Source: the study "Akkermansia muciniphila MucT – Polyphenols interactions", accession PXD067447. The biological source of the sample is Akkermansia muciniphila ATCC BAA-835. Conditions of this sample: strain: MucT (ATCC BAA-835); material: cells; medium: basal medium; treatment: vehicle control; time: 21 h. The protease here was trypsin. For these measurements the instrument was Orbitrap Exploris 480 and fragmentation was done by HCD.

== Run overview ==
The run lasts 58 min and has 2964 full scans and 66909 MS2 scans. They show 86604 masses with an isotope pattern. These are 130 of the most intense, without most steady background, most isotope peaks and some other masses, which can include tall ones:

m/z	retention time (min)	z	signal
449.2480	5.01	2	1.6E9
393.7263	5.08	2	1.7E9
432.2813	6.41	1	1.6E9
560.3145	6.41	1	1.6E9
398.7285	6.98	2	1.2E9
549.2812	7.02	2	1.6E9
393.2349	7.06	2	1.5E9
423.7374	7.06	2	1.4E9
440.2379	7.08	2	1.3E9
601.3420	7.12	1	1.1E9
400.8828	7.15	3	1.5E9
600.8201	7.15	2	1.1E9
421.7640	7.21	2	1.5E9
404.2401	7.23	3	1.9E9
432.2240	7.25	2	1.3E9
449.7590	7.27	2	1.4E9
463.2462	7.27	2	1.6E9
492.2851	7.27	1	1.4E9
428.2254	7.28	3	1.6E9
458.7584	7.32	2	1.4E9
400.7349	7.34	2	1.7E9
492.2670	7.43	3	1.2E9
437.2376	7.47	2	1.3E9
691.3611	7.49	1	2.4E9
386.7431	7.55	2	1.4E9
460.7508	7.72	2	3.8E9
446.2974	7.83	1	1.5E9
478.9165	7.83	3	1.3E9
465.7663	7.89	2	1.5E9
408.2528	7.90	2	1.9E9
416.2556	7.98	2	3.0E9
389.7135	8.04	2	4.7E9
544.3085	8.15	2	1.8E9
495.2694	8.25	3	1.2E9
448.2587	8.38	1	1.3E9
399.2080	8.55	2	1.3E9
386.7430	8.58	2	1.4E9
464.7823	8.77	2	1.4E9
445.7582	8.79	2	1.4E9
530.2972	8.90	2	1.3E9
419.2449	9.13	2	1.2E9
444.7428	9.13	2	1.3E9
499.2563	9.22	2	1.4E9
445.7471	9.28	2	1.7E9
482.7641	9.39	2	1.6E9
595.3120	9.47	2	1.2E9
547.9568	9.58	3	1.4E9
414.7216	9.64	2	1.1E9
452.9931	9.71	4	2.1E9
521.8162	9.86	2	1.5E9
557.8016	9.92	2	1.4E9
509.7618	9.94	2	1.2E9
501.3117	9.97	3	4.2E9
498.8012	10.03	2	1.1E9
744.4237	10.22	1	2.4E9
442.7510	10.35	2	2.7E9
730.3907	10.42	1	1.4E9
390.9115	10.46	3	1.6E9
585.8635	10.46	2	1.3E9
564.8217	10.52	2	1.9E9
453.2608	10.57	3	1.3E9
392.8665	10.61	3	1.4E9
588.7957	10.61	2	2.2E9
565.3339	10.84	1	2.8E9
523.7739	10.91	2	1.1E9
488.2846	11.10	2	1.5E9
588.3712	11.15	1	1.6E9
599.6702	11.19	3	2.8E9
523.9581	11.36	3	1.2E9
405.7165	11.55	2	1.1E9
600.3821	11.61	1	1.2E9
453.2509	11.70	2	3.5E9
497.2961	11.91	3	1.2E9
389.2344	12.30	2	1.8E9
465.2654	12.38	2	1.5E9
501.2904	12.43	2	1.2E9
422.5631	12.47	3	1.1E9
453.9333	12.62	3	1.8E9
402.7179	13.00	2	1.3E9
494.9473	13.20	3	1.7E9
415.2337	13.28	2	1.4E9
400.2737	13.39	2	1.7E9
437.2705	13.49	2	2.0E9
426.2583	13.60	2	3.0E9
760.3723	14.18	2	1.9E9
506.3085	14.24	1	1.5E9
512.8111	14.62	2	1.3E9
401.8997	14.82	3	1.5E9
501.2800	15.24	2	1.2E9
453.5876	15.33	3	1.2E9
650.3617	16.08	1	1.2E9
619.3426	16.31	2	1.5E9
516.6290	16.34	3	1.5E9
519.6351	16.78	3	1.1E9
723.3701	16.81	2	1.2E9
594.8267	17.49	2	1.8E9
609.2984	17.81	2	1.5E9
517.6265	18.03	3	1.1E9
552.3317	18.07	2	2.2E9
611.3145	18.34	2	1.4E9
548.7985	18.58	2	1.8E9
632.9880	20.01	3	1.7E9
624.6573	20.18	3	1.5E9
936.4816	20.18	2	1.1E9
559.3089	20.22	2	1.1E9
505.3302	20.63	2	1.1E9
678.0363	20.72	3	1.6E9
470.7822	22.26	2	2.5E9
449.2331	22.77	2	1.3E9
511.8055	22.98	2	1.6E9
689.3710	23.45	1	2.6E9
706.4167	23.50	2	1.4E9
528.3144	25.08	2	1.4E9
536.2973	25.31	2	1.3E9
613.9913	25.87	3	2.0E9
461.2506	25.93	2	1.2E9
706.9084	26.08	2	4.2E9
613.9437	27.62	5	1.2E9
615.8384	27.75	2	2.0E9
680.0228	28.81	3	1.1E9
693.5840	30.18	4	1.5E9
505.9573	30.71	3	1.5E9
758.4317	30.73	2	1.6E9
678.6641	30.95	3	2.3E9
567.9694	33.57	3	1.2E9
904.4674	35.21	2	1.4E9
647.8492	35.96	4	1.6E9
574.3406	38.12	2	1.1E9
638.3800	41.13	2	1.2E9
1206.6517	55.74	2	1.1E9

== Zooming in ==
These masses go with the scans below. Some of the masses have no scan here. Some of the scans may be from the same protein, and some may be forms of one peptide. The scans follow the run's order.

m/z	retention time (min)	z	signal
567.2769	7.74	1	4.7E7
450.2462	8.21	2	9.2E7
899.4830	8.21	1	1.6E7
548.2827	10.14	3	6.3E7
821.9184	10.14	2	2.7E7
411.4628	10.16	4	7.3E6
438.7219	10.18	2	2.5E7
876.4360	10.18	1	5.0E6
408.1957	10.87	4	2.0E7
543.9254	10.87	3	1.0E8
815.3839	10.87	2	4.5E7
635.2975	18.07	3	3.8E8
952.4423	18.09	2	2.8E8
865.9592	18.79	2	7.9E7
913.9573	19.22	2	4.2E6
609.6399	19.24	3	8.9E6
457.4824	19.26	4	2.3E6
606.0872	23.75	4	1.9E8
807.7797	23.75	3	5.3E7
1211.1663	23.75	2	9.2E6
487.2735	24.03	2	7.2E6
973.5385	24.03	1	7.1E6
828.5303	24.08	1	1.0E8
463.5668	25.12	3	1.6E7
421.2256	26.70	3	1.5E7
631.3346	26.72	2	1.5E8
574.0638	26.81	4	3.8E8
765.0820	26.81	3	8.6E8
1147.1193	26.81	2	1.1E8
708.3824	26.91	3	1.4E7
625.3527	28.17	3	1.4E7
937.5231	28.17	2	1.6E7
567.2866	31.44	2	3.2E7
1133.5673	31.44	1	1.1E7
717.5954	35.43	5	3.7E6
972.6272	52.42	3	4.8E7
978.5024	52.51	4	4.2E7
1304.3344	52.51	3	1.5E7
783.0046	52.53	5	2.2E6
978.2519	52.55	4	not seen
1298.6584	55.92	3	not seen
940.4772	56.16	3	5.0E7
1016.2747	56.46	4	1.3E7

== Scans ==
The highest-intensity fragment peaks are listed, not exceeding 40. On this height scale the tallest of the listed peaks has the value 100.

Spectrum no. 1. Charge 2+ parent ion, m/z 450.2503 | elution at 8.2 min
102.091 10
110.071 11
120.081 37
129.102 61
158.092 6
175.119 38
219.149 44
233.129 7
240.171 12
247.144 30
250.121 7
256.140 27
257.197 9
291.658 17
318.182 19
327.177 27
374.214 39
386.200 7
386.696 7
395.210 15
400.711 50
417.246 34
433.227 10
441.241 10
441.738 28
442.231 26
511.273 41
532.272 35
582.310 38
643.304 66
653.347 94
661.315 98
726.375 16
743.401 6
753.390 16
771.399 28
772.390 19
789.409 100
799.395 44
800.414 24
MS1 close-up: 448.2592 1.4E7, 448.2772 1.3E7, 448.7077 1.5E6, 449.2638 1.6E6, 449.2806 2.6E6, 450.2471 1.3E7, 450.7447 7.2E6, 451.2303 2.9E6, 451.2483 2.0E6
Identified fragments: 175.119 y1 +R, 374.214 y4 +GAA, 511.273 y5 +H, 256.140 y5^2, 582.310 y6 +A, 291.658 y6^2, 653.347 y7 +A, 327.177 y7^2, 800.414 y8 +F, 400.711 y8^2, 247.144 b2 +VF, 318.182 b3 +A, 158.092 y1-NH3, 219.149 a2, 441.241 parent-H2O^2, 110.071 imm H, 120.081 imm F
Match: VFAAHGAAR, probability 90%
Protein: UDP-N-acetylglucosamine--N-acetylmuramyl-(pentapeptide) pyrophosphoryl-undecaprenol N-acetylglucosamine transferase (murG, B2UPW1)

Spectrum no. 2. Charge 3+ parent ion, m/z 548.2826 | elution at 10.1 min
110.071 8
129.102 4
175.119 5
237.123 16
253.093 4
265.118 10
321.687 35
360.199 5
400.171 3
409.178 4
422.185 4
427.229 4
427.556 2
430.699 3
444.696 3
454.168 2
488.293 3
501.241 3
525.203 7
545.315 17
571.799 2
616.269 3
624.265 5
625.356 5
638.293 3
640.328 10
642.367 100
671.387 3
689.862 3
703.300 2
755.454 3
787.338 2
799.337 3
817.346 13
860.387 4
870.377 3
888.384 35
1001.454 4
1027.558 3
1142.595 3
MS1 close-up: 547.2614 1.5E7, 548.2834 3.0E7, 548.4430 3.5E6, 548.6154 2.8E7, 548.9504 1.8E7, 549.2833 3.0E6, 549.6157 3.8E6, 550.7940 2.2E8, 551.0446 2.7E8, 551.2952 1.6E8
Identified fragments: 175.119 y1 +R, 360.199 y3 +AN, 488.293 y4 +K, 545.315 y5 +G, 642.367 y6 +P, 321.687 y6^2, 755.454 y7 +L, 1027.558 y10 +SNA, 1142.595 y11 +D, 571.799 y11^2, 640.328 y12^2 +H, 689.862 y13^2 +V, 265.118 b2 +TY, 501.241 b4 +VH, 616.269 b5 +D, 703.300 b6 +S, 817.346 b7 +N, 409.178 b7^2, 888.384 b8 +A, 444.696 b8^2, 799.337 b7-H2O, 400.171 b7-H2O^2, 870.377 b8-H2O, 237.123 a2, 860.387 a8, 253.093 int(HD), 454.168 int(HDSN), 110.071 imm H
Match: TYVHDSNALPGKANR, probability 99%
Protein: UDP-N-acetylglucosamine--N-acetylmuramyl-(pentapeptide) pyrophosphoryl-undecaprenol N-acetylglucosamine transferase (murG, B2UPW1)

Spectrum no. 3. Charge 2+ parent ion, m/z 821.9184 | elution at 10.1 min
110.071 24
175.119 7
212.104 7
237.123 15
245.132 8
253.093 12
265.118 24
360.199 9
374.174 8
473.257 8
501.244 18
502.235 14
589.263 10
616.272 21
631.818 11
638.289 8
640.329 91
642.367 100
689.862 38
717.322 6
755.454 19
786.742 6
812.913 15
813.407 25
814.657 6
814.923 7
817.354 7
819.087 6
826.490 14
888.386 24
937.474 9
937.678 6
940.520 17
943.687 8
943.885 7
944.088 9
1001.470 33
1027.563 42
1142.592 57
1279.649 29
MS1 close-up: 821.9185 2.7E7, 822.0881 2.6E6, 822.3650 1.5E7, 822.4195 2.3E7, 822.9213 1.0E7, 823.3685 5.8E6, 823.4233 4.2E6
The same neutral mass as scan 2, at another charge and at about the same time. The peaks in common include scan 2's y1, y3, y6, y7, y10, y11, y12^2 and y13^2.
Identified fragments: 175.119 y1 +R, 360.199 y3 +AN, 642.367 y6 +PGK, 755.454 y7 +L, 826.490 y8 +A, 1027.563 y10 +SN, 1142.592 y11 +D, 1279.649 y12 +H, 640.329 y12^2, 689.862 y13^2 +V, 265.118 b2 +TY, 501.244 b4 +VH, 616.272 b5 +D, 817.354 b7 +SN, 888.386 b8 +A, 1001.470 b9 +L, 631.818 y12-NH3^2, 237.123 a2, 812.913 parent-H2O^2, 813.407 parent-NH3^2, 253.093 int(HD), 110.071 imm H
Match: TYVHDSNALPGKANR, probability 99%
Protein: UDP-N-acetylglucosamine--N-acetylmuramyl-(pentapeptide) pyrophosphoryl-undecaprenol N-acetylglucosamine transferase (murG, B2UPW1)

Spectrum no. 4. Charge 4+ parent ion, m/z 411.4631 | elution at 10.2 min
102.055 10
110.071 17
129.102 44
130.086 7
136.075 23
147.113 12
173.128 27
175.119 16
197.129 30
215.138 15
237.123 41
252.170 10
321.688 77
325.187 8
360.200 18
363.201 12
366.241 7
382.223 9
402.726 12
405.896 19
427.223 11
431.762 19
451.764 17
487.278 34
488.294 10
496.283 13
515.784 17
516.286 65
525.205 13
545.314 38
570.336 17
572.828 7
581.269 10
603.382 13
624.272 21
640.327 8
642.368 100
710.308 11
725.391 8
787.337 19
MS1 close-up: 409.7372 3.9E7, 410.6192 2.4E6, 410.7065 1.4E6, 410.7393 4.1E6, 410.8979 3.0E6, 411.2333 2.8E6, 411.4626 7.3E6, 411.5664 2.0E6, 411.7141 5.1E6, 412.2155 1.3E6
The same neutral mass as scan 3, in a different charge state and at about the same time. The peaks in common include that scan's y1, y3, y6 and y12^2.
Identified fragments: 175.119 y1 +R, 360.200 y3 +AN, 488.294 y4 +K, 545.314 y5 +G, 642.368 y6 +P, 321.688 y6^2, 640.327 y12^2, 427.223 y12^3, 237.123 a2, 110.071 imm H, 136.075 imm Y
Match: TYVHDSNALPGKANR, probability 90%
Protein: UDP-N-acetylglucosamine--N-acetylmuramyl-(pentapeptide) pyrophosphoryl-undecaprenol N-acetylglucosamine transferase (murG, B2UPW1)

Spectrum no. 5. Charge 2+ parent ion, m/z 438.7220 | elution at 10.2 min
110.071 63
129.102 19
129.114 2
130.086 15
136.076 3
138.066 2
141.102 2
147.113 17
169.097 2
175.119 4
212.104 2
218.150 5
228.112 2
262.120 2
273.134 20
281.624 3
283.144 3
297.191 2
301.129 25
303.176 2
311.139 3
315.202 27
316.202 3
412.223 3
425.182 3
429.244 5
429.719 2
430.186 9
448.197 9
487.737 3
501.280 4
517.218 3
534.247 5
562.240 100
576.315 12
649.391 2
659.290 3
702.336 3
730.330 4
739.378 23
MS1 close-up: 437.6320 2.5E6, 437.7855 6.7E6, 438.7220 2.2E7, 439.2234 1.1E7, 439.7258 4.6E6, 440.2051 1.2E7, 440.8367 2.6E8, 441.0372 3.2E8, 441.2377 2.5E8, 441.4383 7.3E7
Identified fragments: 147.113 y1 +K, 218.150 y2 +A, 315.202 y3 +P, 429.244 y4 +N, 576.315 y5 +F, 739.378 y6 +Y, 301.129 b2 +HY, 448.197 b3 +F, 562.240 b4 +N, 281.624 b4^2, 659.290 b5 +P, 730.330 b6 +A, 129.102 y1-H2O, 130.086 y1-NH3, 297.191 y3-H2O, 412.223 y4-NH3, 430.186 b3-H2O, 273.134 a2, 534.247 a4, 702.336 a6, 429.719 parent-H2O^2, 141.102 int(PA-CO), 169.097 int(PA), 212.104 int(NP), 262.120 int(FN), 283.144 int(YF-CO), 311.139 int(YF), 425.182 int(YFN), 110.071 imm H, 136.076 imm Y
Match: HYFNPAK, probability 99%
Protein: UDP-N-acetylglucosamine--N-acetylmuramyl-(pentapeptide) pyrophosphoryl-undecaprenol N-acetylglucosamine transferase (murG, B2UPW1)

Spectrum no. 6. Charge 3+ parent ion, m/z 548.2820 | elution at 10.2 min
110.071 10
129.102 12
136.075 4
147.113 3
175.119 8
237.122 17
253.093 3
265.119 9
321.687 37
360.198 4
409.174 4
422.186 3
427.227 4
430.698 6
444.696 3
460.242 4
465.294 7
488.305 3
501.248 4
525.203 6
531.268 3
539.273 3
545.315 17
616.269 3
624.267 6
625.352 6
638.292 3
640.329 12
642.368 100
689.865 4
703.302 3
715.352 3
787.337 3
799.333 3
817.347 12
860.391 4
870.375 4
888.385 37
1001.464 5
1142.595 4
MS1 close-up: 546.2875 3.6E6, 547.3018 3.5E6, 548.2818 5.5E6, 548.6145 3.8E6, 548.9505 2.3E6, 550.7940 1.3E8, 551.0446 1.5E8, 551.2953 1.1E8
Same neutral mass as scan 4, in a different charge state and at about the same time. Recurring here: that scan's y1, y3, y5, y6, y6^2 and y12^2.
Identified fragments: 175.119 y1 +R, 360.198 y3 +AN, 545.315 y5 +GK, 642.368 y6 +P, 321.687 y6^2, 1142.595 y11, 640.329 y12^2 +H, 689.865 y13^2 +V, 460.242 y13^3, 265.119 b2 +TY, 501.248 b4 +VH, 616.269 b5 +D, 703.302 b6 +S, 817.347 b7 +N, 409.174 b7^2, 888.385 b8 +A, 444.696 b8^2, 1001.464 b9 +L, 799.333 b7-H2O, 870.375 b8-H2O, 237.122 a2, 860.391 a8, 253.093 int(HD), 110.071 imm H, 136.075 imm Y
Match: TYVHDSNALPGKANR, probability 99%
Protein: UDP-N-acetylglucosamine--N-acetylmuramyl-(pentapeptide) pyrophosphoryl-undecaprenol N-acetylglucosamine transferase (murG, B2UPW1)

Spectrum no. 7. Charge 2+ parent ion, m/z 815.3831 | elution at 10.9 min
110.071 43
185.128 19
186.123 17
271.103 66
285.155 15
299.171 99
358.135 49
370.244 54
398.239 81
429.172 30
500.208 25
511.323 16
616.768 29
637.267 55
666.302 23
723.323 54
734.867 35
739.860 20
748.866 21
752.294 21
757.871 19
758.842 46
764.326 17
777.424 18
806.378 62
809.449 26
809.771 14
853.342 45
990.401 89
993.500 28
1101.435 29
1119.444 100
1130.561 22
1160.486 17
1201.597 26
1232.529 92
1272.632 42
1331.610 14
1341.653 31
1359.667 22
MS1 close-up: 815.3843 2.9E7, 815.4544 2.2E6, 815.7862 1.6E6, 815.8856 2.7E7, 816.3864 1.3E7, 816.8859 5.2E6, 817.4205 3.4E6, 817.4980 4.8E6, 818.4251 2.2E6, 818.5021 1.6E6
Identified fragments: 271.103 y2 +HD, 358.135 y3 +S, 429.172 y4 +A, 500.208 y5 +A, 637.267 y6 +H, 752.294 y7 +D, 853.342 y8 +T, 990.401 y9 +H, 1119.444 y10 +E, 1232.529 y11 +I, 616.768 y11^2, 666.302 y12^2 +V, 723.323 y13^2 +N, 758.842 y14^2 +A, 185.128 b2 +IA, 299.171 b3 +N, 398.239 b4 +V, 511.323 b5 +I, 777.424 b7 +EH, 993.500 b9 +TD, 1130.561 b10 +H, 1201.597 b11 +A, 1272.632 b12 +A, 1359.667 b13 +S, 748.866 b14^2 +H, 1101.435 y10-H2O, 1341.653 b13-H2O, 739.860 b14-H2O^2, 370.244 a4, 806.378 parent-H2O^2, 285.155 int(ANV), 110.071 imm H
Match: IANVIEHTDHAASHD, probability 99%
Protein: UDP-N-acetylglucosamine--N-acetylmuramyl-(pentapeptide) pyrophosphoryl-undecaprenol N-acetylglucosamine transferase (murG, B2UPW1)

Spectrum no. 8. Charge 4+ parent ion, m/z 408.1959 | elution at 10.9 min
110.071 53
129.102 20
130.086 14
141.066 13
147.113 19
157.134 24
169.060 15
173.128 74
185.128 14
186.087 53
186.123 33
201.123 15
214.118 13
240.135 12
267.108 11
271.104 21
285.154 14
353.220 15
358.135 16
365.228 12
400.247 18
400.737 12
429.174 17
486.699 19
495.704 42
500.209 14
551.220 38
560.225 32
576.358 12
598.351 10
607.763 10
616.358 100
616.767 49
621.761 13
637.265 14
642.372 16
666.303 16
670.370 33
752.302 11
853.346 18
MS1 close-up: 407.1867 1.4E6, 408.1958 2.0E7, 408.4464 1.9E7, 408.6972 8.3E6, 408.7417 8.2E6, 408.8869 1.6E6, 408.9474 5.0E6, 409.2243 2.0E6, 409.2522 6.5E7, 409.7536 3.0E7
Same neutral mass as scan 7, in a different charge state and at about the same time. The peaks in common include scan 7's y3, y4, y5, y6, y7, y8, y11^2 and y12^2.
Identified fragments: 271.104 y2 +HD, 358.135 y3 +S, 429.174 y4 +A, 500.209 y5 +A, 637.265 y6 +H, 752.302 y7 +D, 853.346 y8 +T, 495.704 y9^2 +H, 560.225 y10^2 +E, 616.767 y11^2 +I, 666.303 y12^2 +V, 185.128 b2 +IA, 486.699 y9-H2O^2, 551.220 y10-H2O^2, 607.763 y11-H2O^2, 157.134 a2, 186.087 int(AN), 186.123 int(NV-CO), 214.118 int(NV), 267.108 int(EH), 285.154 int(ANV), 110.071 imm H
Match: IANVIEHTDHAASHD, probability 99%
Protein: UDP-N-acetylglucosamine--N-acetylmuramyl-(pentapeptide) pyrophosphoryl-undecaprenol N-acetylglucosamine transferase (murG, B2UPW1)

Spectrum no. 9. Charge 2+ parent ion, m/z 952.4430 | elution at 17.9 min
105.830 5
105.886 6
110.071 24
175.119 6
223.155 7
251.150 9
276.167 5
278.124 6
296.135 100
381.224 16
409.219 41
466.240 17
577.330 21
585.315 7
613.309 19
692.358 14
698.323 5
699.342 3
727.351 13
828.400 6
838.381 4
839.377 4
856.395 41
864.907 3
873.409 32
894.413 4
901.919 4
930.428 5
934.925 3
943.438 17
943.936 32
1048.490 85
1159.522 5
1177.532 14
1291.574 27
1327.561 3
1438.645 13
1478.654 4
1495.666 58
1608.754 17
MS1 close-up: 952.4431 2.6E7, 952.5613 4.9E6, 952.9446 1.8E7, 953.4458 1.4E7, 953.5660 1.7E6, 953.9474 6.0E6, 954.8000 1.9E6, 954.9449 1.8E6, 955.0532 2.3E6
Identified fragments: 175.119 y1 +R, 276.167 y2 +T, 577.330 y5 +TTV, 692.358 y6 +D, 894.413 y8 +SD, 1048.490 y10 +PG, 1177.532 y11 +E, 1291.574 y12 +N, 1438.645 y13 +F, 1495.666 y14 +G, 1608.754 y15 +I, 873.409 y16^2 +H, 901.919 y17^2 +G, 296.135 b3 +TGH, 409.219 b4 +I, 466.240 b5 +G, 613.309 b6 +F, 727.351 b7 +N, 856.395 b8 +E, 1327.561 b13, 1159.522 y11-H2O, 278.124 b3-H2O, 838.381 b8-H2O, 381.224 a4, 585.315 a6, 828.400 a8, 943.438 parent-H2O^2, 943.936 parent-NH3^2, 223.155 int(HI-CO), 251.150 int(HI), 110.071 imm H
Match: TGHIGFNEPGSDDTTVTR, probability 99%
Protein: Glucosamine-6-phosphate deaminase (nagB, B2UN29)

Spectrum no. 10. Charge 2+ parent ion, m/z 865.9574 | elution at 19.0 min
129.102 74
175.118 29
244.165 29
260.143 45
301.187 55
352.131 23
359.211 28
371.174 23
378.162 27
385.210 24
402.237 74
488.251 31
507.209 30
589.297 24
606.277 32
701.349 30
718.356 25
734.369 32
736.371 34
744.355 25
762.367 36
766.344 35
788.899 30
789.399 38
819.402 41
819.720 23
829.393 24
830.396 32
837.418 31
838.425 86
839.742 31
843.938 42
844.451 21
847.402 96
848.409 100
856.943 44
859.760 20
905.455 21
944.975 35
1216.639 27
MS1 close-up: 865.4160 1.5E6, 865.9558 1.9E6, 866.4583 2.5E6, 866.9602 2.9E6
Identified fragments: 175.118 y1 +R, 488.251 b4, 734.369 b13-H2O^2, 260.143 a2, 359.211 a3, 856.943 parent-H2O^2
Match: C[+71.0371]IVTGTPVRQEMVAR, probability 30%
Protein: UDP-N-acetylglucosamine--N-acetylmuramyl-(pentapeptide) pyrophosphoryl-undecaprenol N-acetylglucosamine transferase (murG, B2UPW1), if the peptide is right

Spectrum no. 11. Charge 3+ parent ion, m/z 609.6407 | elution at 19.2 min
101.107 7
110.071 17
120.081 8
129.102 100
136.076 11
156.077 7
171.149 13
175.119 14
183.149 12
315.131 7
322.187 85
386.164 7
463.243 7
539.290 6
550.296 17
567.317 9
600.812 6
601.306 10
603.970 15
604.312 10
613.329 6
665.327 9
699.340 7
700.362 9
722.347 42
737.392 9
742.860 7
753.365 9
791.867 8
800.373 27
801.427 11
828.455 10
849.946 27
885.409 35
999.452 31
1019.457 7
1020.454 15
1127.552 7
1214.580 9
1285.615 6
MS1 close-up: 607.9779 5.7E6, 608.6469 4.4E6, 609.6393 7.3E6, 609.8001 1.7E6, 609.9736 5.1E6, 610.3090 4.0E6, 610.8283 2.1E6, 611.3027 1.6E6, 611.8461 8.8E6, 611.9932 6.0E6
Identified fragments: 175.119 y1 +R, 322.187 y2 +F, 550.296 y4 +LD, 665.327 y5 +D, 722.347 y6 +G, 885.409 y7 +Y, 999.452 y8 +N, 1127.552 y9 +K, 1214.580 y10 +S, 1285.615 y11 +A, 742.860 y13^2 +AQ, 800.373 y14^2 +D, 613.329 b6, 700.362 b7 +S, 828.455 b8 +K, 753.365 b14^2, 791.867 y14-NH3^2, 463.243 b9-NH3^2, 101.107 a1, 315.131 int(DAQ), 386.164 int(DAQA), 120.081 imm F, 136.076 imm Y
Match: KVDAQASKNYGDLDFR, probability 99%
Protein: UDP-N-acetylglucosamine--N-acetylmuramyl-(pentapeptide) pyrophosphoryl-undecaprenol N-acetylglucosamine transferase (murG, B2UPW1)

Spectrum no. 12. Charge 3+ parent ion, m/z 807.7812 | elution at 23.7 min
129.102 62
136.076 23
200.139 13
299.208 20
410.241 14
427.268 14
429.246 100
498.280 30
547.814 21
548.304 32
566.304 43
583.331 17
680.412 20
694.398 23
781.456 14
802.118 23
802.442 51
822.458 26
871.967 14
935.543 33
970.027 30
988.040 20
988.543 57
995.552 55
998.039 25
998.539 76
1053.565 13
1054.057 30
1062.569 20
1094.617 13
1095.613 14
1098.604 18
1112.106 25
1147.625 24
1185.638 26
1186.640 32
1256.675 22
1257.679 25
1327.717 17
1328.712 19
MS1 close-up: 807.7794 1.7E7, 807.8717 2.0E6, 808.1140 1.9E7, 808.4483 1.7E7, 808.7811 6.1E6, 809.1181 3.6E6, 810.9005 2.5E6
Identified fragments: 429.246 y4, 566.304 y5 +H, 694.398 y6 +K, 822.458 y7 +Q, 935.543 y8 +L, 1098.604 y9 +Y, 1185.638 y10 +S, 1256.675 y11 +A, 1327.717 y12 +A, 998.039 y19^2, 200.139 b2 +KA, 299.208 b3 +V, 427.268 b4 +Q, 680.412 b7 +GPV, 781.456 b8 +T, 995.552 b10 +VD, 498.280 b10^2, 1094.617 b11 +V, 547.814 b11^2, 583.331 b12^2 +A, 129.102 y1-H2O, 410.241 b4-NH3, 988.040 b19-H2O^2, 988.543 b19-NH3^2, 136.076 imm Y, 1095.613 b11+i, 1186.640 y10+i, 1257.679 y11+i, 1328.712 y12+i
Match: KAVQGPVTVDVAASYLQKHPNAK, probability 99%
Protein: Glucosamine-6-phosphate deaminase (nagB, B2UN29)

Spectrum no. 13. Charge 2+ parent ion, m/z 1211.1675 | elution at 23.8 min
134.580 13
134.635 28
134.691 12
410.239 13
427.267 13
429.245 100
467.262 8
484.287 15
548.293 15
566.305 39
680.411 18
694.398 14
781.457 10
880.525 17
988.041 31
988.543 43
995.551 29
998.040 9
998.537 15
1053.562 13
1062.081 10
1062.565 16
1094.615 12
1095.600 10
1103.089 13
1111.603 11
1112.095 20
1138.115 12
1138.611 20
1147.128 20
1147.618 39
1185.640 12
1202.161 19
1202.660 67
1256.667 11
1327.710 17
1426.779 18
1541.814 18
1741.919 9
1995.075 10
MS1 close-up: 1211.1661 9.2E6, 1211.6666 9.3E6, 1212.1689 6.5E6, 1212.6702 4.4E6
The same neutral mass as scan 12, at another charge and at about the same time. Shared peaks include scan 12's b11, y4, y5, y6, y10, y11, y12 and y19^2.
Identified fragments: 429.245 y4, 566.305 y5 +H, 694.398 y6 +K, 1185.640 y10, 1256.667 y11 +A, 1327.710 y12 +A, 1426.779 y13 +V, 1541.814 y14 +D, 1741.919 y16 +TV, 1995.075 y19 +GPV, 998.040 y19^2, 1111.603 y21^2 +VQ, 1147.128 y22^2 +A, 427.267 b4, 484.287 b5 +G, 680.411 b7 +PV, 781.457 b8 +T, 880.525 b9 +V, 995.551 b10 +D, 1094.615 b11 +V, 1138.115 b22^2, 1053.562 y20-NH3^2, 1103.089 y21-NH3^2, 1138.611 y22-NH3^2, 410.239 b4-NH3, 467.262 b5-NH3, 988.041 b19-H2O^2, 988.543 b19-NH3^2, 1202.161 parent-H2O^2, 1202.660 parent-NH3^2, 998.537 y19^2+i
Match: KAVQGPVTVDVAASYLQKHPNAK, probability 99%
Protein: Glucosamine-6-phosphate deaminase (nagB, B2UN29)

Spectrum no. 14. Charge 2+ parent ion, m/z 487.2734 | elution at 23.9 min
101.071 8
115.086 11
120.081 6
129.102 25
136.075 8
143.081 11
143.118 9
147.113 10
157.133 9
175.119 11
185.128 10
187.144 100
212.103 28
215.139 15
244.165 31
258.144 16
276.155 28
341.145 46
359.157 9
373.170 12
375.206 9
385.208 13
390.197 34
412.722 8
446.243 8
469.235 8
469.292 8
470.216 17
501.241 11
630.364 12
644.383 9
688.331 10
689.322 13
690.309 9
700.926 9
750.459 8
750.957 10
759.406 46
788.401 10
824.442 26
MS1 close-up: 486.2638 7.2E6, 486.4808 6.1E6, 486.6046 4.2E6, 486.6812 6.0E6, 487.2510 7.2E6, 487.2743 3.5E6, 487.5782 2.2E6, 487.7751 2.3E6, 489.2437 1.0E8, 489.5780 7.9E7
Identified fragments: 147.113 y1 +K, 244.165 y2 +P, 375.206 y3 +M, 446.243 y4 +A, 630.364 y6 +AI, 759.406 y7 +E, 215.139 b2 +TI, 129.102 y1-H2O, 187.144 a2, 385.208 int(EAIA)
Match: TIEAIAMPK, probability 99%
Protein: UDP-N-acetylglucosamine--N-acetylmuramyl-(pentapeptide) pyrophosphoryl-undecaprenol N-acetylglucosamine transferase (murG, B2UPW1)

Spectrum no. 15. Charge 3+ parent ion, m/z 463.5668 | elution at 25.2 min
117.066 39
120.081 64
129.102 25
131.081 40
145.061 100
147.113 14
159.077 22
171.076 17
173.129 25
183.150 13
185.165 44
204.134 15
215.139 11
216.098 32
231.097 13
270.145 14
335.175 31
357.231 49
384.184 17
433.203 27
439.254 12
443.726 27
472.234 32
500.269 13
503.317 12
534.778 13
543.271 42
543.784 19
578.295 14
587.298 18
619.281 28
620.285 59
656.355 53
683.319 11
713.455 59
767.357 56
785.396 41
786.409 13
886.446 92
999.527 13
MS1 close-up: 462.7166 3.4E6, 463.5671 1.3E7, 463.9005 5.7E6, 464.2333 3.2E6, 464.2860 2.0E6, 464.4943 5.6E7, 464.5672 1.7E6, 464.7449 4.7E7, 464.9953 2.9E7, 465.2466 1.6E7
Identified fragments: 147.113 y1 +K, 204.134 y2 +G, 335.175 y3 +M, 472.234 y4 +H, 543.271 y5 +A, 656.355 y6 +L, 785.396 y7 +E, 886.446 y8 +T, 443.726 y8^2, 999.527 y9 +L, 500.269 y9^2, 543.784 y10^2 +S, 587.298 y11^2 +S, 145.061 b2 +SG, 216.098 b3 +A, 129.102 y1-H2O, 534.778 y10-H2O^2, 578.295 y11-H2O^2, 117.066 a2, 131.081 int(AS-CO), 159.077 int(AS), 215.139 int(LT), 231.097 int(TE)
Match: SGASSLTELAHMGK, probability 99%
Protein: UDP-N-acetylglucosamine--N-acetylmuramyl-(pentapeptide) pyrophosphoryl-undecaprenol N-acetylglucosamine transferase (murG, B2UPW1)

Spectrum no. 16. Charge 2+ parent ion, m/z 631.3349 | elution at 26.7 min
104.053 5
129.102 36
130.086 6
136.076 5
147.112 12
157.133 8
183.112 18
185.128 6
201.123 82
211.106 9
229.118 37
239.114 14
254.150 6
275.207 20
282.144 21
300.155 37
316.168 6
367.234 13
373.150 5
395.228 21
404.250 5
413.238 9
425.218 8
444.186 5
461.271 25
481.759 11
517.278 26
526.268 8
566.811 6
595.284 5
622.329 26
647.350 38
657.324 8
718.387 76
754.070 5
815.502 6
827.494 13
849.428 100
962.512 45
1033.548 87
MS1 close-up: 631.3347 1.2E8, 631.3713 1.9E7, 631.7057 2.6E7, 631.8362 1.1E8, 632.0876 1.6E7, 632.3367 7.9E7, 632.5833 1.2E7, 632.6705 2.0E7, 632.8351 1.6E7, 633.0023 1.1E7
Identified fragments: 147.112 y1 +K, 275.207 y2 +K, 404.250 y3 +E, 461.271 y4 +G, 647.350 y5 +W, 718.387 y6 +A, 849.428 y7 +M, 425.218 y7^2, 962.512 y8 +L, 481.759 y8^2, 1033.548 y9 +A, 517.278 y9^2, 566.811 y10^2 +V, 229.118 b2 +EV, 300.155 b3 +A, 413.238 b4 +L, 129.102 y1-H2O, 130.086 y1-NH3, 211.106 b2-H2O, 282.144 b3-H2O, 395.228 b4-H2O, 526.268 b5-H2O, 201.123 a2, 622.329 parent-H2O^2, 157.133 int(AL-CO), 185.128 int(AL), 316.168 int(ALM), 373.150 int(WGE), 444.186 int(AWGE), 104.053 imm M
Match: EVALMAWGEKK, probability 99%
Protein: Glucosamine-6-phosphate deaminase (nagB, B2UN29)

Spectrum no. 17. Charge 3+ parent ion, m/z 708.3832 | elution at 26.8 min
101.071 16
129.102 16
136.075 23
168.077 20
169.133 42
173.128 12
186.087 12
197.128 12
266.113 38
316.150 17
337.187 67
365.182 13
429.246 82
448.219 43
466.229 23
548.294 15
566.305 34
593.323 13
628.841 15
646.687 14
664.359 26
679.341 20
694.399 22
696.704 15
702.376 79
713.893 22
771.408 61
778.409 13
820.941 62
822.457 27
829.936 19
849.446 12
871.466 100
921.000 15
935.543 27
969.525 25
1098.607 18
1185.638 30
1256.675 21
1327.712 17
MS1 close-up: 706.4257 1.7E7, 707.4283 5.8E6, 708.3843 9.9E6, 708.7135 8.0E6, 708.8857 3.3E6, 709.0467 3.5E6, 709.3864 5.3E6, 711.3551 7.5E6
Against scan 13, the neutral mass is about 298.19 Da lighter. Recurring here: scan 13's y4, y5, y6, y10, y11 and y12.
Identified fragments: 429.246 y4, 566.305 y5 +H, 694.399 y6 +K, 822.457 y7 +Q, 935.543 y8 +L, 1098.607 y9 +Y, 1185.638 y10 +S, 593.323 y10^2, 1256.675 y11 +A, 628.841 y11^2, 1327.712 y12 +A, 664.359 y12^2, 713.893 y13^2 +V, 771.408 y14^2 +D, 820.941 y15^2 +V, 871.466 y16^2 +T, 921.000 y17^2 +V, 969.525 y18^2 +P, 646.687 y18^3, 186.087 b2 +QG, 129.102 y1-H2O, 168.077 b2-H2O, 266.113 b3-NH3, 365.182 b4-NH3, 466.229 b5-NH3, 679.341 b7-H2O, 778.409 b8-H2O, 849.446 b9-H2O, 101.071 a1, 702.376 parent-H2O^3, 169.133 int(PV-CO), 197.128 int(PV), 316.150 int(TVD), 136.075 imm Y
Match: QGPVTVDVAASYLQKHPNAK, probability 99%
Protein: Glucosamine-6-phosphate deaminase (nagB, B2UN29)

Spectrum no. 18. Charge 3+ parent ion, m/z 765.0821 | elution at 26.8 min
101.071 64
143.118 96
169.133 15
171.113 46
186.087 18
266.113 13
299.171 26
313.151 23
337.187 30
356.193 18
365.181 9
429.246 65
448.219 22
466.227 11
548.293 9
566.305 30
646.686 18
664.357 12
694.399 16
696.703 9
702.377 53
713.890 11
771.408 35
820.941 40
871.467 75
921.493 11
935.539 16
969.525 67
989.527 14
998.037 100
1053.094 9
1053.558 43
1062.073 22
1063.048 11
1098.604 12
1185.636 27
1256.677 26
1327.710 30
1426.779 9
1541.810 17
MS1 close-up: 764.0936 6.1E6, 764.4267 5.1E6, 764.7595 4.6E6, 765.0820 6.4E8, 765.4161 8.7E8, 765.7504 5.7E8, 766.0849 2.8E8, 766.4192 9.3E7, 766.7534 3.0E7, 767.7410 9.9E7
Against scan 13, this peptide measures about 128.10 Da lighter. Shared peaks include scan 13's y5, y6, y10, y11, y12, y13, y14 and y19^2. Shifted by that mass: scan 13's b4 to 299.171 (b3 here), b5 to 356.193 (b4 here).
Identified fragments: 429.246 y4, 566.305 y5 +H, 694.399 y6 +K, 935.539 y8 +LQ, 1098.604 y9 +Y, 1185.636 y10 +S, 1256.677 y11 +A, 1327.710 y12 +A, 664.357 y12^2, 1426.779 y13 +V, 713.890 y13^2, 1541.810 y14 +D, 771.408 y14^2, 820.941 y15^2 +V, 871.467 y16^2 +T, 969.525 y18^2 +PV, 998.037 y19^2 +G, 1062.073 y20^2 +Q, 171.113 b2 +AV, 299.171 b3 +Q, 356.193 b4 +G, 989.527 y19-NH3^2, 1053.558 y20-NH3^2, 143.118 a2, 186.087 int(QG), 101.071 imm Q
Match: AVQGPVTVDVAASYLQKHPNAK, probability 99%
Protein: Glucosamine-6-phosphate deaminase (nagB, B2UN29)

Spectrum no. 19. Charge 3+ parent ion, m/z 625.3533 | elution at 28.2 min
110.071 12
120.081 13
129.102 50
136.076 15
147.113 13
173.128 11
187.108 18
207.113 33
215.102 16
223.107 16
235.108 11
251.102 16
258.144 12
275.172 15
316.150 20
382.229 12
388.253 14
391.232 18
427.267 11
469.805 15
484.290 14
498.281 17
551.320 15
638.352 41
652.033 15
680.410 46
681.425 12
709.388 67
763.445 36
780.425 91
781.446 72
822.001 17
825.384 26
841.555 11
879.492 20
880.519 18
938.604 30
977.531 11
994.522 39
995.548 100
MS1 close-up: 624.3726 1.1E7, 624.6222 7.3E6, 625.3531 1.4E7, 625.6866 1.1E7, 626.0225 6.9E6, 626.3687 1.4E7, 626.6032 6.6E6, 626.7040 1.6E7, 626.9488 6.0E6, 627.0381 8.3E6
Relative to scan 13, this peptide measures about 547.28 Da lighter. Recurring here: that scan's b4, b5, b7, b9 and b10. Moved by the same mass: scan 13's y6 to 147.113 (y1 here), y10 to 638.352 (y5 here), y11 to 709.388 (y6 here), y12 to 780.425 (y7 here), y13 to 879.492 (y8 here).
Identified fragments: 147.113 y1 +K, 275.172 y2 +Q, 388.253 y3 +L, 551.320 y4 +Y, 638.352 y5 +S, 709.388 y6 +A, 780.425 y7 +A, 879.492 y8 +V, 994.522 y9 +D, 427.267 b4, 484.290 b5 +G, 680.410 b7 +PV, 391.232 b8^2 +T, 880.519 b9 +V, 995.548 b10 +D, 498.281 b10^2, 129.102 y1-H2O, 258.144 y2-NH3, 763.445 b8-H2O, 382.229 b8-H2O^2, 187.108 int(VD-CO), 215.102 int(VD), 223.107 int(SY-CO), 251.102 int(SY), 316.150 int(TVD), 136.076 imm Y
Match: KAVQGPVTVDVAASYLQK, probability 99%
Protein: Glucosamine-6-phosphate deaminase (nagB, B2UN29)

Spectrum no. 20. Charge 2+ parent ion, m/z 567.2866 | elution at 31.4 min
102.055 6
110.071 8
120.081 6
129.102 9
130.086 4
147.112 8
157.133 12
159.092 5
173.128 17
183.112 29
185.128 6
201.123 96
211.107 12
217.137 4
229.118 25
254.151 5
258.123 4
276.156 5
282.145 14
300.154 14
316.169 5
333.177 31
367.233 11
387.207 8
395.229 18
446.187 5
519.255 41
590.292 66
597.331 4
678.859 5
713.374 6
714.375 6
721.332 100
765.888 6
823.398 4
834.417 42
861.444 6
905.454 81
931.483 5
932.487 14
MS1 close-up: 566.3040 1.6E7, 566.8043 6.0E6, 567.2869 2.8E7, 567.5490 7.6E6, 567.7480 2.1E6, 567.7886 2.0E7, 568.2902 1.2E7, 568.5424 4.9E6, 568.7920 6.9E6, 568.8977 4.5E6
Compared with scan 16, this peptide measures about 128.10 Da lighter. Recurring here: that scan's b2, b3 and y1. Shifted by that mass: that scan's y3 to 276.156 (y2 here), y4 to 333.177 (y3 here), y5 to 519.255 (y4 here), y6 to 590.292 (y5 here), y7 to 721.332 (y6 here).
Identified fragments: 147.112 y1 +K, 276.156 y2 +E, 333.177 y3 +G, 519.255 y4 +W, 590.292 y5 +A, 721.332 y6 +M, 834.417 y7 +L, 905.454 y8 +A, 229.118 b2 +EV, 300.154 b3 +A, 129.102 y1-H2O, 130.086 y1-NH3, 211.107 b2-H2O, 282.145 b3-H2O, 395.229 b4-H2O, 102.055 a1, 201.123 a2, 157.133 int(AL-CO), 185.128 int(AL), 258.123 int(AW), 316.169 int(ALM), 387.207 int(ALMA), 446.187 int(MAWG), 159.092 imm W
Match: EVALMAWGEK, probability 99%
Protein: Glucosamine-6-phosphate deaminase (nagB, B2UN29)

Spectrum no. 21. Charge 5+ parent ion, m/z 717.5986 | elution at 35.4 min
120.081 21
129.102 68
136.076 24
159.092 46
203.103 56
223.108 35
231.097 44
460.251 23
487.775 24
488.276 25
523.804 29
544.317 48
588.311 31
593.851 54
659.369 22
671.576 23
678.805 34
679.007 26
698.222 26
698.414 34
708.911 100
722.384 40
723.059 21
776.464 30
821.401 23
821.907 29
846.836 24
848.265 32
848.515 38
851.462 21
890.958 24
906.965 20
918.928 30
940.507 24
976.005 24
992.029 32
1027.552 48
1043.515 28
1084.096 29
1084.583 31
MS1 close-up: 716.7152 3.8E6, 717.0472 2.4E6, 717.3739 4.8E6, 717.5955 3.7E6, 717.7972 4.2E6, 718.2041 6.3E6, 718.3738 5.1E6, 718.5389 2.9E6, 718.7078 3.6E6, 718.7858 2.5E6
Identified fragments: 940.507 y19^2, 992.029 y20^2 +C, 1027.552 y21^2 +A, 1084.096 y22^2 +I, 723.059 y22^3, 231.097 b2 +TE, 659.369 b12^2, 129.102 y1-H2O, 698.414 y6-H2O, 203.103 a2, 120.081 imm F
Match: TEPSLKHPSLNIVIACGGTGGHLFPGIAVAQELKK at M+1, probability 60%
Protein: UDP-N-acetylglucosamine--N-acetylmuramyl-(pentapeptide) pyrophosphoryl-undecaprenol N-acetylglucosamine transferase (murG, B2UPW1), if the peptide is right

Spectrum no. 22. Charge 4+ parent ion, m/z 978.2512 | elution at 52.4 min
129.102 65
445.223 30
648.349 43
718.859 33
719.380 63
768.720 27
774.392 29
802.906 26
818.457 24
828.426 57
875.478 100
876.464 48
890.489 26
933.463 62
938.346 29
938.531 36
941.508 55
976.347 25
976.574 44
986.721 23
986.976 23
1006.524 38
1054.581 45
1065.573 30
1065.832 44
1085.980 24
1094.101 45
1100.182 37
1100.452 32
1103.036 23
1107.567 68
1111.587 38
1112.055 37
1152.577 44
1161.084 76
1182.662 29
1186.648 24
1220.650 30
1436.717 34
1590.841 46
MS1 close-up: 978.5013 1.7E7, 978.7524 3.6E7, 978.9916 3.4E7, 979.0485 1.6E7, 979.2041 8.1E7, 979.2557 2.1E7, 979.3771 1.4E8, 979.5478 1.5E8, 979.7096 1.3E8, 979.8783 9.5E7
Identified fragments: 648.349 y6, 719.380 y7 +A, 818.457 y8 +V, 875.478 y9 +G, 1006.524 y10 +M, 1107.567 y11 +T, 1220.650 y12 +I, 1103.036 b21^2, 1152.577 b22^2 +V, 768.720 b22^3
Match: [-17.0265]-QVHLDELTRSDAAPAFGGIENVP[+15.9949]TTAITMGVATIMGAR, probability 30% / [-17.0265]-QVH[+15.9949]LDELTRSDAAPAFGGIENVPTTAITMGVATIMGAR, probability 20% / [-17.0265]-QVHLDELTRSDAAP[+15.9949]AFGGIENVPTTAITMGVATIMGAR, probability 5%
The site of the modification is ambiguous.
Protein: Glucosamine-6-phosphate deaminase (nagB, B2UN29), if the peptide is right

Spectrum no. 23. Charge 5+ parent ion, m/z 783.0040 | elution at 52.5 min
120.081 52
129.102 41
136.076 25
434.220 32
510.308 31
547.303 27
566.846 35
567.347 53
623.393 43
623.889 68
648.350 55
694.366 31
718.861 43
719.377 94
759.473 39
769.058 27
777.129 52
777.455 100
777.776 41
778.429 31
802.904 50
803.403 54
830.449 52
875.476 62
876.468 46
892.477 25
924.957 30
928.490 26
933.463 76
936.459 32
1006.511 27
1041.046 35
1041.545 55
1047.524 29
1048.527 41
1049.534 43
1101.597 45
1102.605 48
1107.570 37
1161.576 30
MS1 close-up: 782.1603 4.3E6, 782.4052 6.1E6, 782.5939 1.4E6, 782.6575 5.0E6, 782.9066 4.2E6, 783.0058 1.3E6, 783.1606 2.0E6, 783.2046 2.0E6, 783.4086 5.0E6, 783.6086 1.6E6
Identified fragments: 434.220 y4, 547.303 y5 +I, 648.350 y6 +T, 875.476 y9 +GVA, 1006.511 y10 +M, 1107.570 y11 +T, 718.861 b13^2, 802.904 b15^2 +PA, 933.463 b18^2 +FGG, 924.957 b18-NH3^2, 120.081 imm F, 803.403 b15^2+i
Match: QVHLDELTRSDAAPAFGGIENVPTTAITMGVATIMGAR, probability 90%
Protein: Glucosamine-6-phosphate deaminase (nagB, B2UN29)

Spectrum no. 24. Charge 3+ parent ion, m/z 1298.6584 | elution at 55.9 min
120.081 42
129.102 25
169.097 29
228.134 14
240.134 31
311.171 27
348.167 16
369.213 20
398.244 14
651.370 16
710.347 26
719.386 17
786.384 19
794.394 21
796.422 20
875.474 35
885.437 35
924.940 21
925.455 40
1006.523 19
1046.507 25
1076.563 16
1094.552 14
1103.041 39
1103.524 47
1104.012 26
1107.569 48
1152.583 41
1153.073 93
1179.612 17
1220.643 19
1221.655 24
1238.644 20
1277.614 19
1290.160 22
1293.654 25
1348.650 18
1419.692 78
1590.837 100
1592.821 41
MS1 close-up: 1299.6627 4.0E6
Against scan 23, this peptide measures about 17.03 Da lighter. Recurring here: that scan's y9, y10 and y11. Moved by the same mass, divided by the ion's charge: that scan's b13^2 to 710.347, b15^2 to 794.394, b18^2 to 924.940.
Identified fragments: 719.386 y7, 875.474 y9 +GV, 1006.523 y10 +M, 1107.569 y11 +T, 1220.643 y12 +I, 1590.837 y16, 348.167 b3 +[-17.0265]-QVH, 1277.614 b11, 1348.650 b12 +A, 1419.692 b13 +A, 710.347 b13^2, 794.394 b15^2 +PA, 924.940 b18^2 +FGG, 1103.041 b21^2 +IEN, 1152.583 b22^2 +V, 169.097 int(AP), 228.134 int(GGI), 240.134 int(AAP), 311.171 int(NVP), 120.081 imm F, 1221.655 y12+i
Match: [-17.0265]-QVHLDELTRSDAAPAFGGIENVPTTAITMGVATIMGAR, probability 90%
Protein: Glucosamine-6-phosphate deaminase (nagB, B2UN29)

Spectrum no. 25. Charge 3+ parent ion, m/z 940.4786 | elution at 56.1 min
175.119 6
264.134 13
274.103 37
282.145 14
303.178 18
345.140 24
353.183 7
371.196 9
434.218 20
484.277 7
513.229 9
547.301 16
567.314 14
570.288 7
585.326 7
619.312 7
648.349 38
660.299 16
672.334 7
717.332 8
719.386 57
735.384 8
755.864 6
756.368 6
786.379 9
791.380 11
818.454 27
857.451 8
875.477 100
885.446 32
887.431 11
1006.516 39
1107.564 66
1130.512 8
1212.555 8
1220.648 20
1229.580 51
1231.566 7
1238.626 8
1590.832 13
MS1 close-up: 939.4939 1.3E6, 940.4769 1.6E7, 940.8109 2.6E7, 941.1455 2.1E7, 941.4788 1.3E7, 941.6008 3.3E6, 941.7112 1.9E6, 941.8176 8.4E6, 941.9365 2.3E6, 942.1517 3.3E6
Relative to scan 23, the neutral mass is about 1091.57 Da lighter. The peaks in common include that scan's y4, y5, y6, y9, y10 and y11.
Identified fragments: 175.119 y1 +R, 303.178 y3 +GA, 434.218 y4 +M, 547.301 y5 +I, 648.349 y6 +T, 719.386 y7 +A, 818.454 y8 +V, 875.477 y9 +G, 1006.516 y10 +M, 1107.564 y11 +T, 1220.648 y12 +I, 1590.832 y16, 274.103 b3 +SDA, 345.140 b4 +A, 513.229 b6 +PA, 660.299 b7 +F, 887.431 b10 +GGI, 1130.512 b12 +EN, 1229.580 b13 +V, 1212.555 b13-NH3, 484.277 int(PTTAI), 585.326 int(PTTAIT)
Match: SDAAPAFGGIENVPTTAITMGVATIMGAR, probability 99%
Protein: Glucosamine-6-phosphate deaminase (nagB, B2UN29)

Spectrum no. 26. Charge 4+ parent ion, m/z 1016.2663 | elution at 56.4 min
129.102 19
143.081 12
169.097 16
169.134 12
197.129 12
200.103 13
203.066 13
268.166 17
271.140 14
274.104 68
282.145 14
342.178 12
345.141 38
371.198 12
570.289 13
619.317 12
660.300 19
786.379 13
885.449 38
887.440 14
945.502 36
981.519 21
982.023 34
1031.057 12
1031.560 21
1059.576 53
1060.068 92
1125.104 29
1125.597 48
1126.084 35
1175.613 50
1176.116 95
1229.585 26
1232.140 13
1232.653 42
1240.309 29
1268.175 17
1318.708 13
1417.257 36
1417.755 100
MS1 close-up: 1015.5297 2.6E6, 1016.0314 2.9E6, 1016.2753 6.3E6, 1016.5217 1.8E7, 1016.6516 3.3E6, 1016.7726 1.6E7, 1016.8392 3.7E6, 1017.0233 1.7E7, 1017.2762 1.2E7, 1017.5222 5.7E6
Relative to scan 25, this peptide measures about 1242.62 Da heavier. Recurring here: scan 25's b3, b4, b7, b10 and b13. Shifted by that mass: scan 25's y1 to 1417.755 (y12 here).
Identified fragments: 1417.755 y12, 981.519 y18^2, 1031.057 y19^2 +V, 1059.576 y20^2 +G, 1125.104 y21^2 +M, 1175.613 y22^2 +T, 1232.140 y23^2 +I, 1417.257 y27^2, 203.066 b2 +SD, 274.104 b3 +A, 345.141 b4 +A, 660.300 b7 +PAF, 887.440 b10 +GGI, 1229.585 b13 +ENV, 129.102 y1-H2O, 945.502 y8-NH3, 143.081 int(AA), 169.097 int(AP), 169.134 int(VP-CO), 197.129 int(VP), 982.023 y18^2+i, 1031.560 y19^2+i, 1125.597 y21^2+i, 1176.116 y22^2+i
Match: SDAAPAFGGIENVPTTAITMGVATIMGAREVALMAWGEKK, probability 90%
Protein: Glucosamine-6-phosphate deaminase (nagB, B2UN29)

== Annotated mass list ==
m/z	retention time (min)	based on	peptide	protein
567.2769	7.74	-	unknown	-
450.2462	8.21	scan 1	VFAAHGAAR	murG
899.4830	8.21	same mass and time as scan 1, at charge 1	VFAAHGAAR	murG
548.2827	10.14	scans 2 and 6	TYVHDSNALPGKANR	murG
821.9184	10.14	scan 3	TYVHDSNALPGKANR	murG
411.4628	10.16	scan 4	TYVHDSNALPGKANR	murG
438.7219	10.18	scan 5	HYFNPAK	murG
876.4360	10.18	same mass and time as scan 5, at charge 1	HYFNPAK	murG
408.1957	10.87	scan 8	IANVIEHTDHAASHD	murG
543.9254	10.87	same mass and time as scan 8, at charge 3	IANVIEHTDHAASHD	murG
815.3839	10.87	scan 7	IANVIEHTDHAASHD	murG
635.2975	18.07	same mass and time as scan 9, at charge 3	TGHIGFNEPGSDDTTVTR	nagB
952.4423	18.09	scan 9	TGHIGFNEPGSDDTTVTR	nagB
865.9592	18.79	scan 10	C[+71.0371]IVTGTPVRQEMVAR (only a guess)	murG, if the peptide is right
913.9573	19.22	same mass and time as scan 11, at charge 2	KVDAQASKNYGDLDFR	murG
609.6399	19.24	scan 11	KVDAQASKNYGDLDFR	murG
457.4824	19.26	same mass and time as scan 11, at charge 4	KVDAQASKNYGDLDFR	murG
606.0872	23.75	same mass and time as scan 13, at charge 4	KAVQGPVTVDVAASYLQKHPNAK	nagB
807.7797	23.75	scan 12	KAVQGPVTVDVAASYLQKHPNAK	nagB
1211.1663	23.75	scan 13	KAVQGPVTVDVAASYLQKHPNAK	nagB
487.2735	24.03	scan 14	TIEAIAMPK	murG
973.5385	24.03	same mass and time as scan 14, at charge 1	TIEAIAMPK	murG
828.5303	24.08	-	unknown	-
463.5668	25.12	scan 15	SGASSLTELAHMGK	murG
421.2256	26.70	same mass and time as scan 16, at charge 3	EVALMAWGEKK	nagB
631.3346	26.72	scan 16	EVALMAWGEKK	nagB
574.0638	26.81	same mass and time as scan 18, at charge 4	AVQGPVTVDVAASYLQKHPNAK	nagB
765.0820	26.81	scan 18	AVQGPVTVDVAASYLQKHPNAK	nagB
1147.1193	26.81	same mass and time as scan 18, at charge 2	AVQGPVTVDVAASYLQKHPNAK	nagB
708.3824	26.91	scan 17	QGPVTVDVAASYLQKHPNAK	nagB
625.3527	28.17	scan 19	KAVQGPVTVDVAASYLQK	nagB
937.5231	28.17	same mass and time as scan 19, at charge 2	KAVQGPVTVDVAASYLQK	nagB
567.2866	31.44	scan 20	EVALMAWGEK	nagB
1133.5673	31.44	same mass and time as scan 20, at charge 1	EVALMAWGEK	nagB
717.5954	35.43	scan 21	TEPSLKHPSLNIVIACGGTGGHLFPGIAVAQELKK at M+1 (uncertain)	murG, if the peptide is right
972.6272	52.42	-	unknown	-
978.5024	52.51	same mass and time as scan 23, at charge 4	QVHLDELTRSDAAPAFGGIENVPTTAITMGVATIMGAR	nagB
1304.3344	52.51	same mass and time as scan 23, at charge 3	QVHLDELTRSDAAPAFGGIENVPTTAITMGVATIMGAR	nagB
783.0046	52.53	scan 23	QVHLDELTRSDAAPAFGGIENVPTTAITMGVATIMGAR	nagB
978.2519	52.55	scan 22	[-17.0265]-QVHLDELTRSDAAPAFGGIENVP[+15.9949]TTAITMGVATIMGAR (only a guess)	nagB, if the peptide is right
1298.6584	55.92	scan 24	[-17.0265]-QVHLDELTRSDAAPAFGGIENVPTTAITMGVATIMGAR	nagB
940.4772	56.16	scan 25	SDAAPAFGGIENVPTTAITMGVATIMGAR	nagB
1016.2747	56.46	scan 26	SDAAPAFGGIENVPTTAITMGVATIMGAREVALMAWGEKK	nagB

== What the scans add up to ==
- Scans 1, 2, 3, 4, 5, 6, 7, 8, 11, 14 and 15: 7 peptides of UDP-N-acetylglucosamine--N-acetylmuramyl-(pentapeptide) pyrophosphoryl-undecaprenol N-acetylglucosamine transferase (murG, B2UPW1). These scans cover residues 49-73, 127-141, 159-165, 273-286, 307-315 and 360-374 of its 374 residues. Scans 10 and 21 may belong here too.
- Scans 9, 12, 13, 16, 17, 18, 19, 20, 23, 24, 25 and 26: 10 peptides of Glucosamine-6-phosphate deaminase (nagB, B2UN29). These scans cover residues 198-264 and 270-292 of its 303 residues. Scan 22 may belong here too.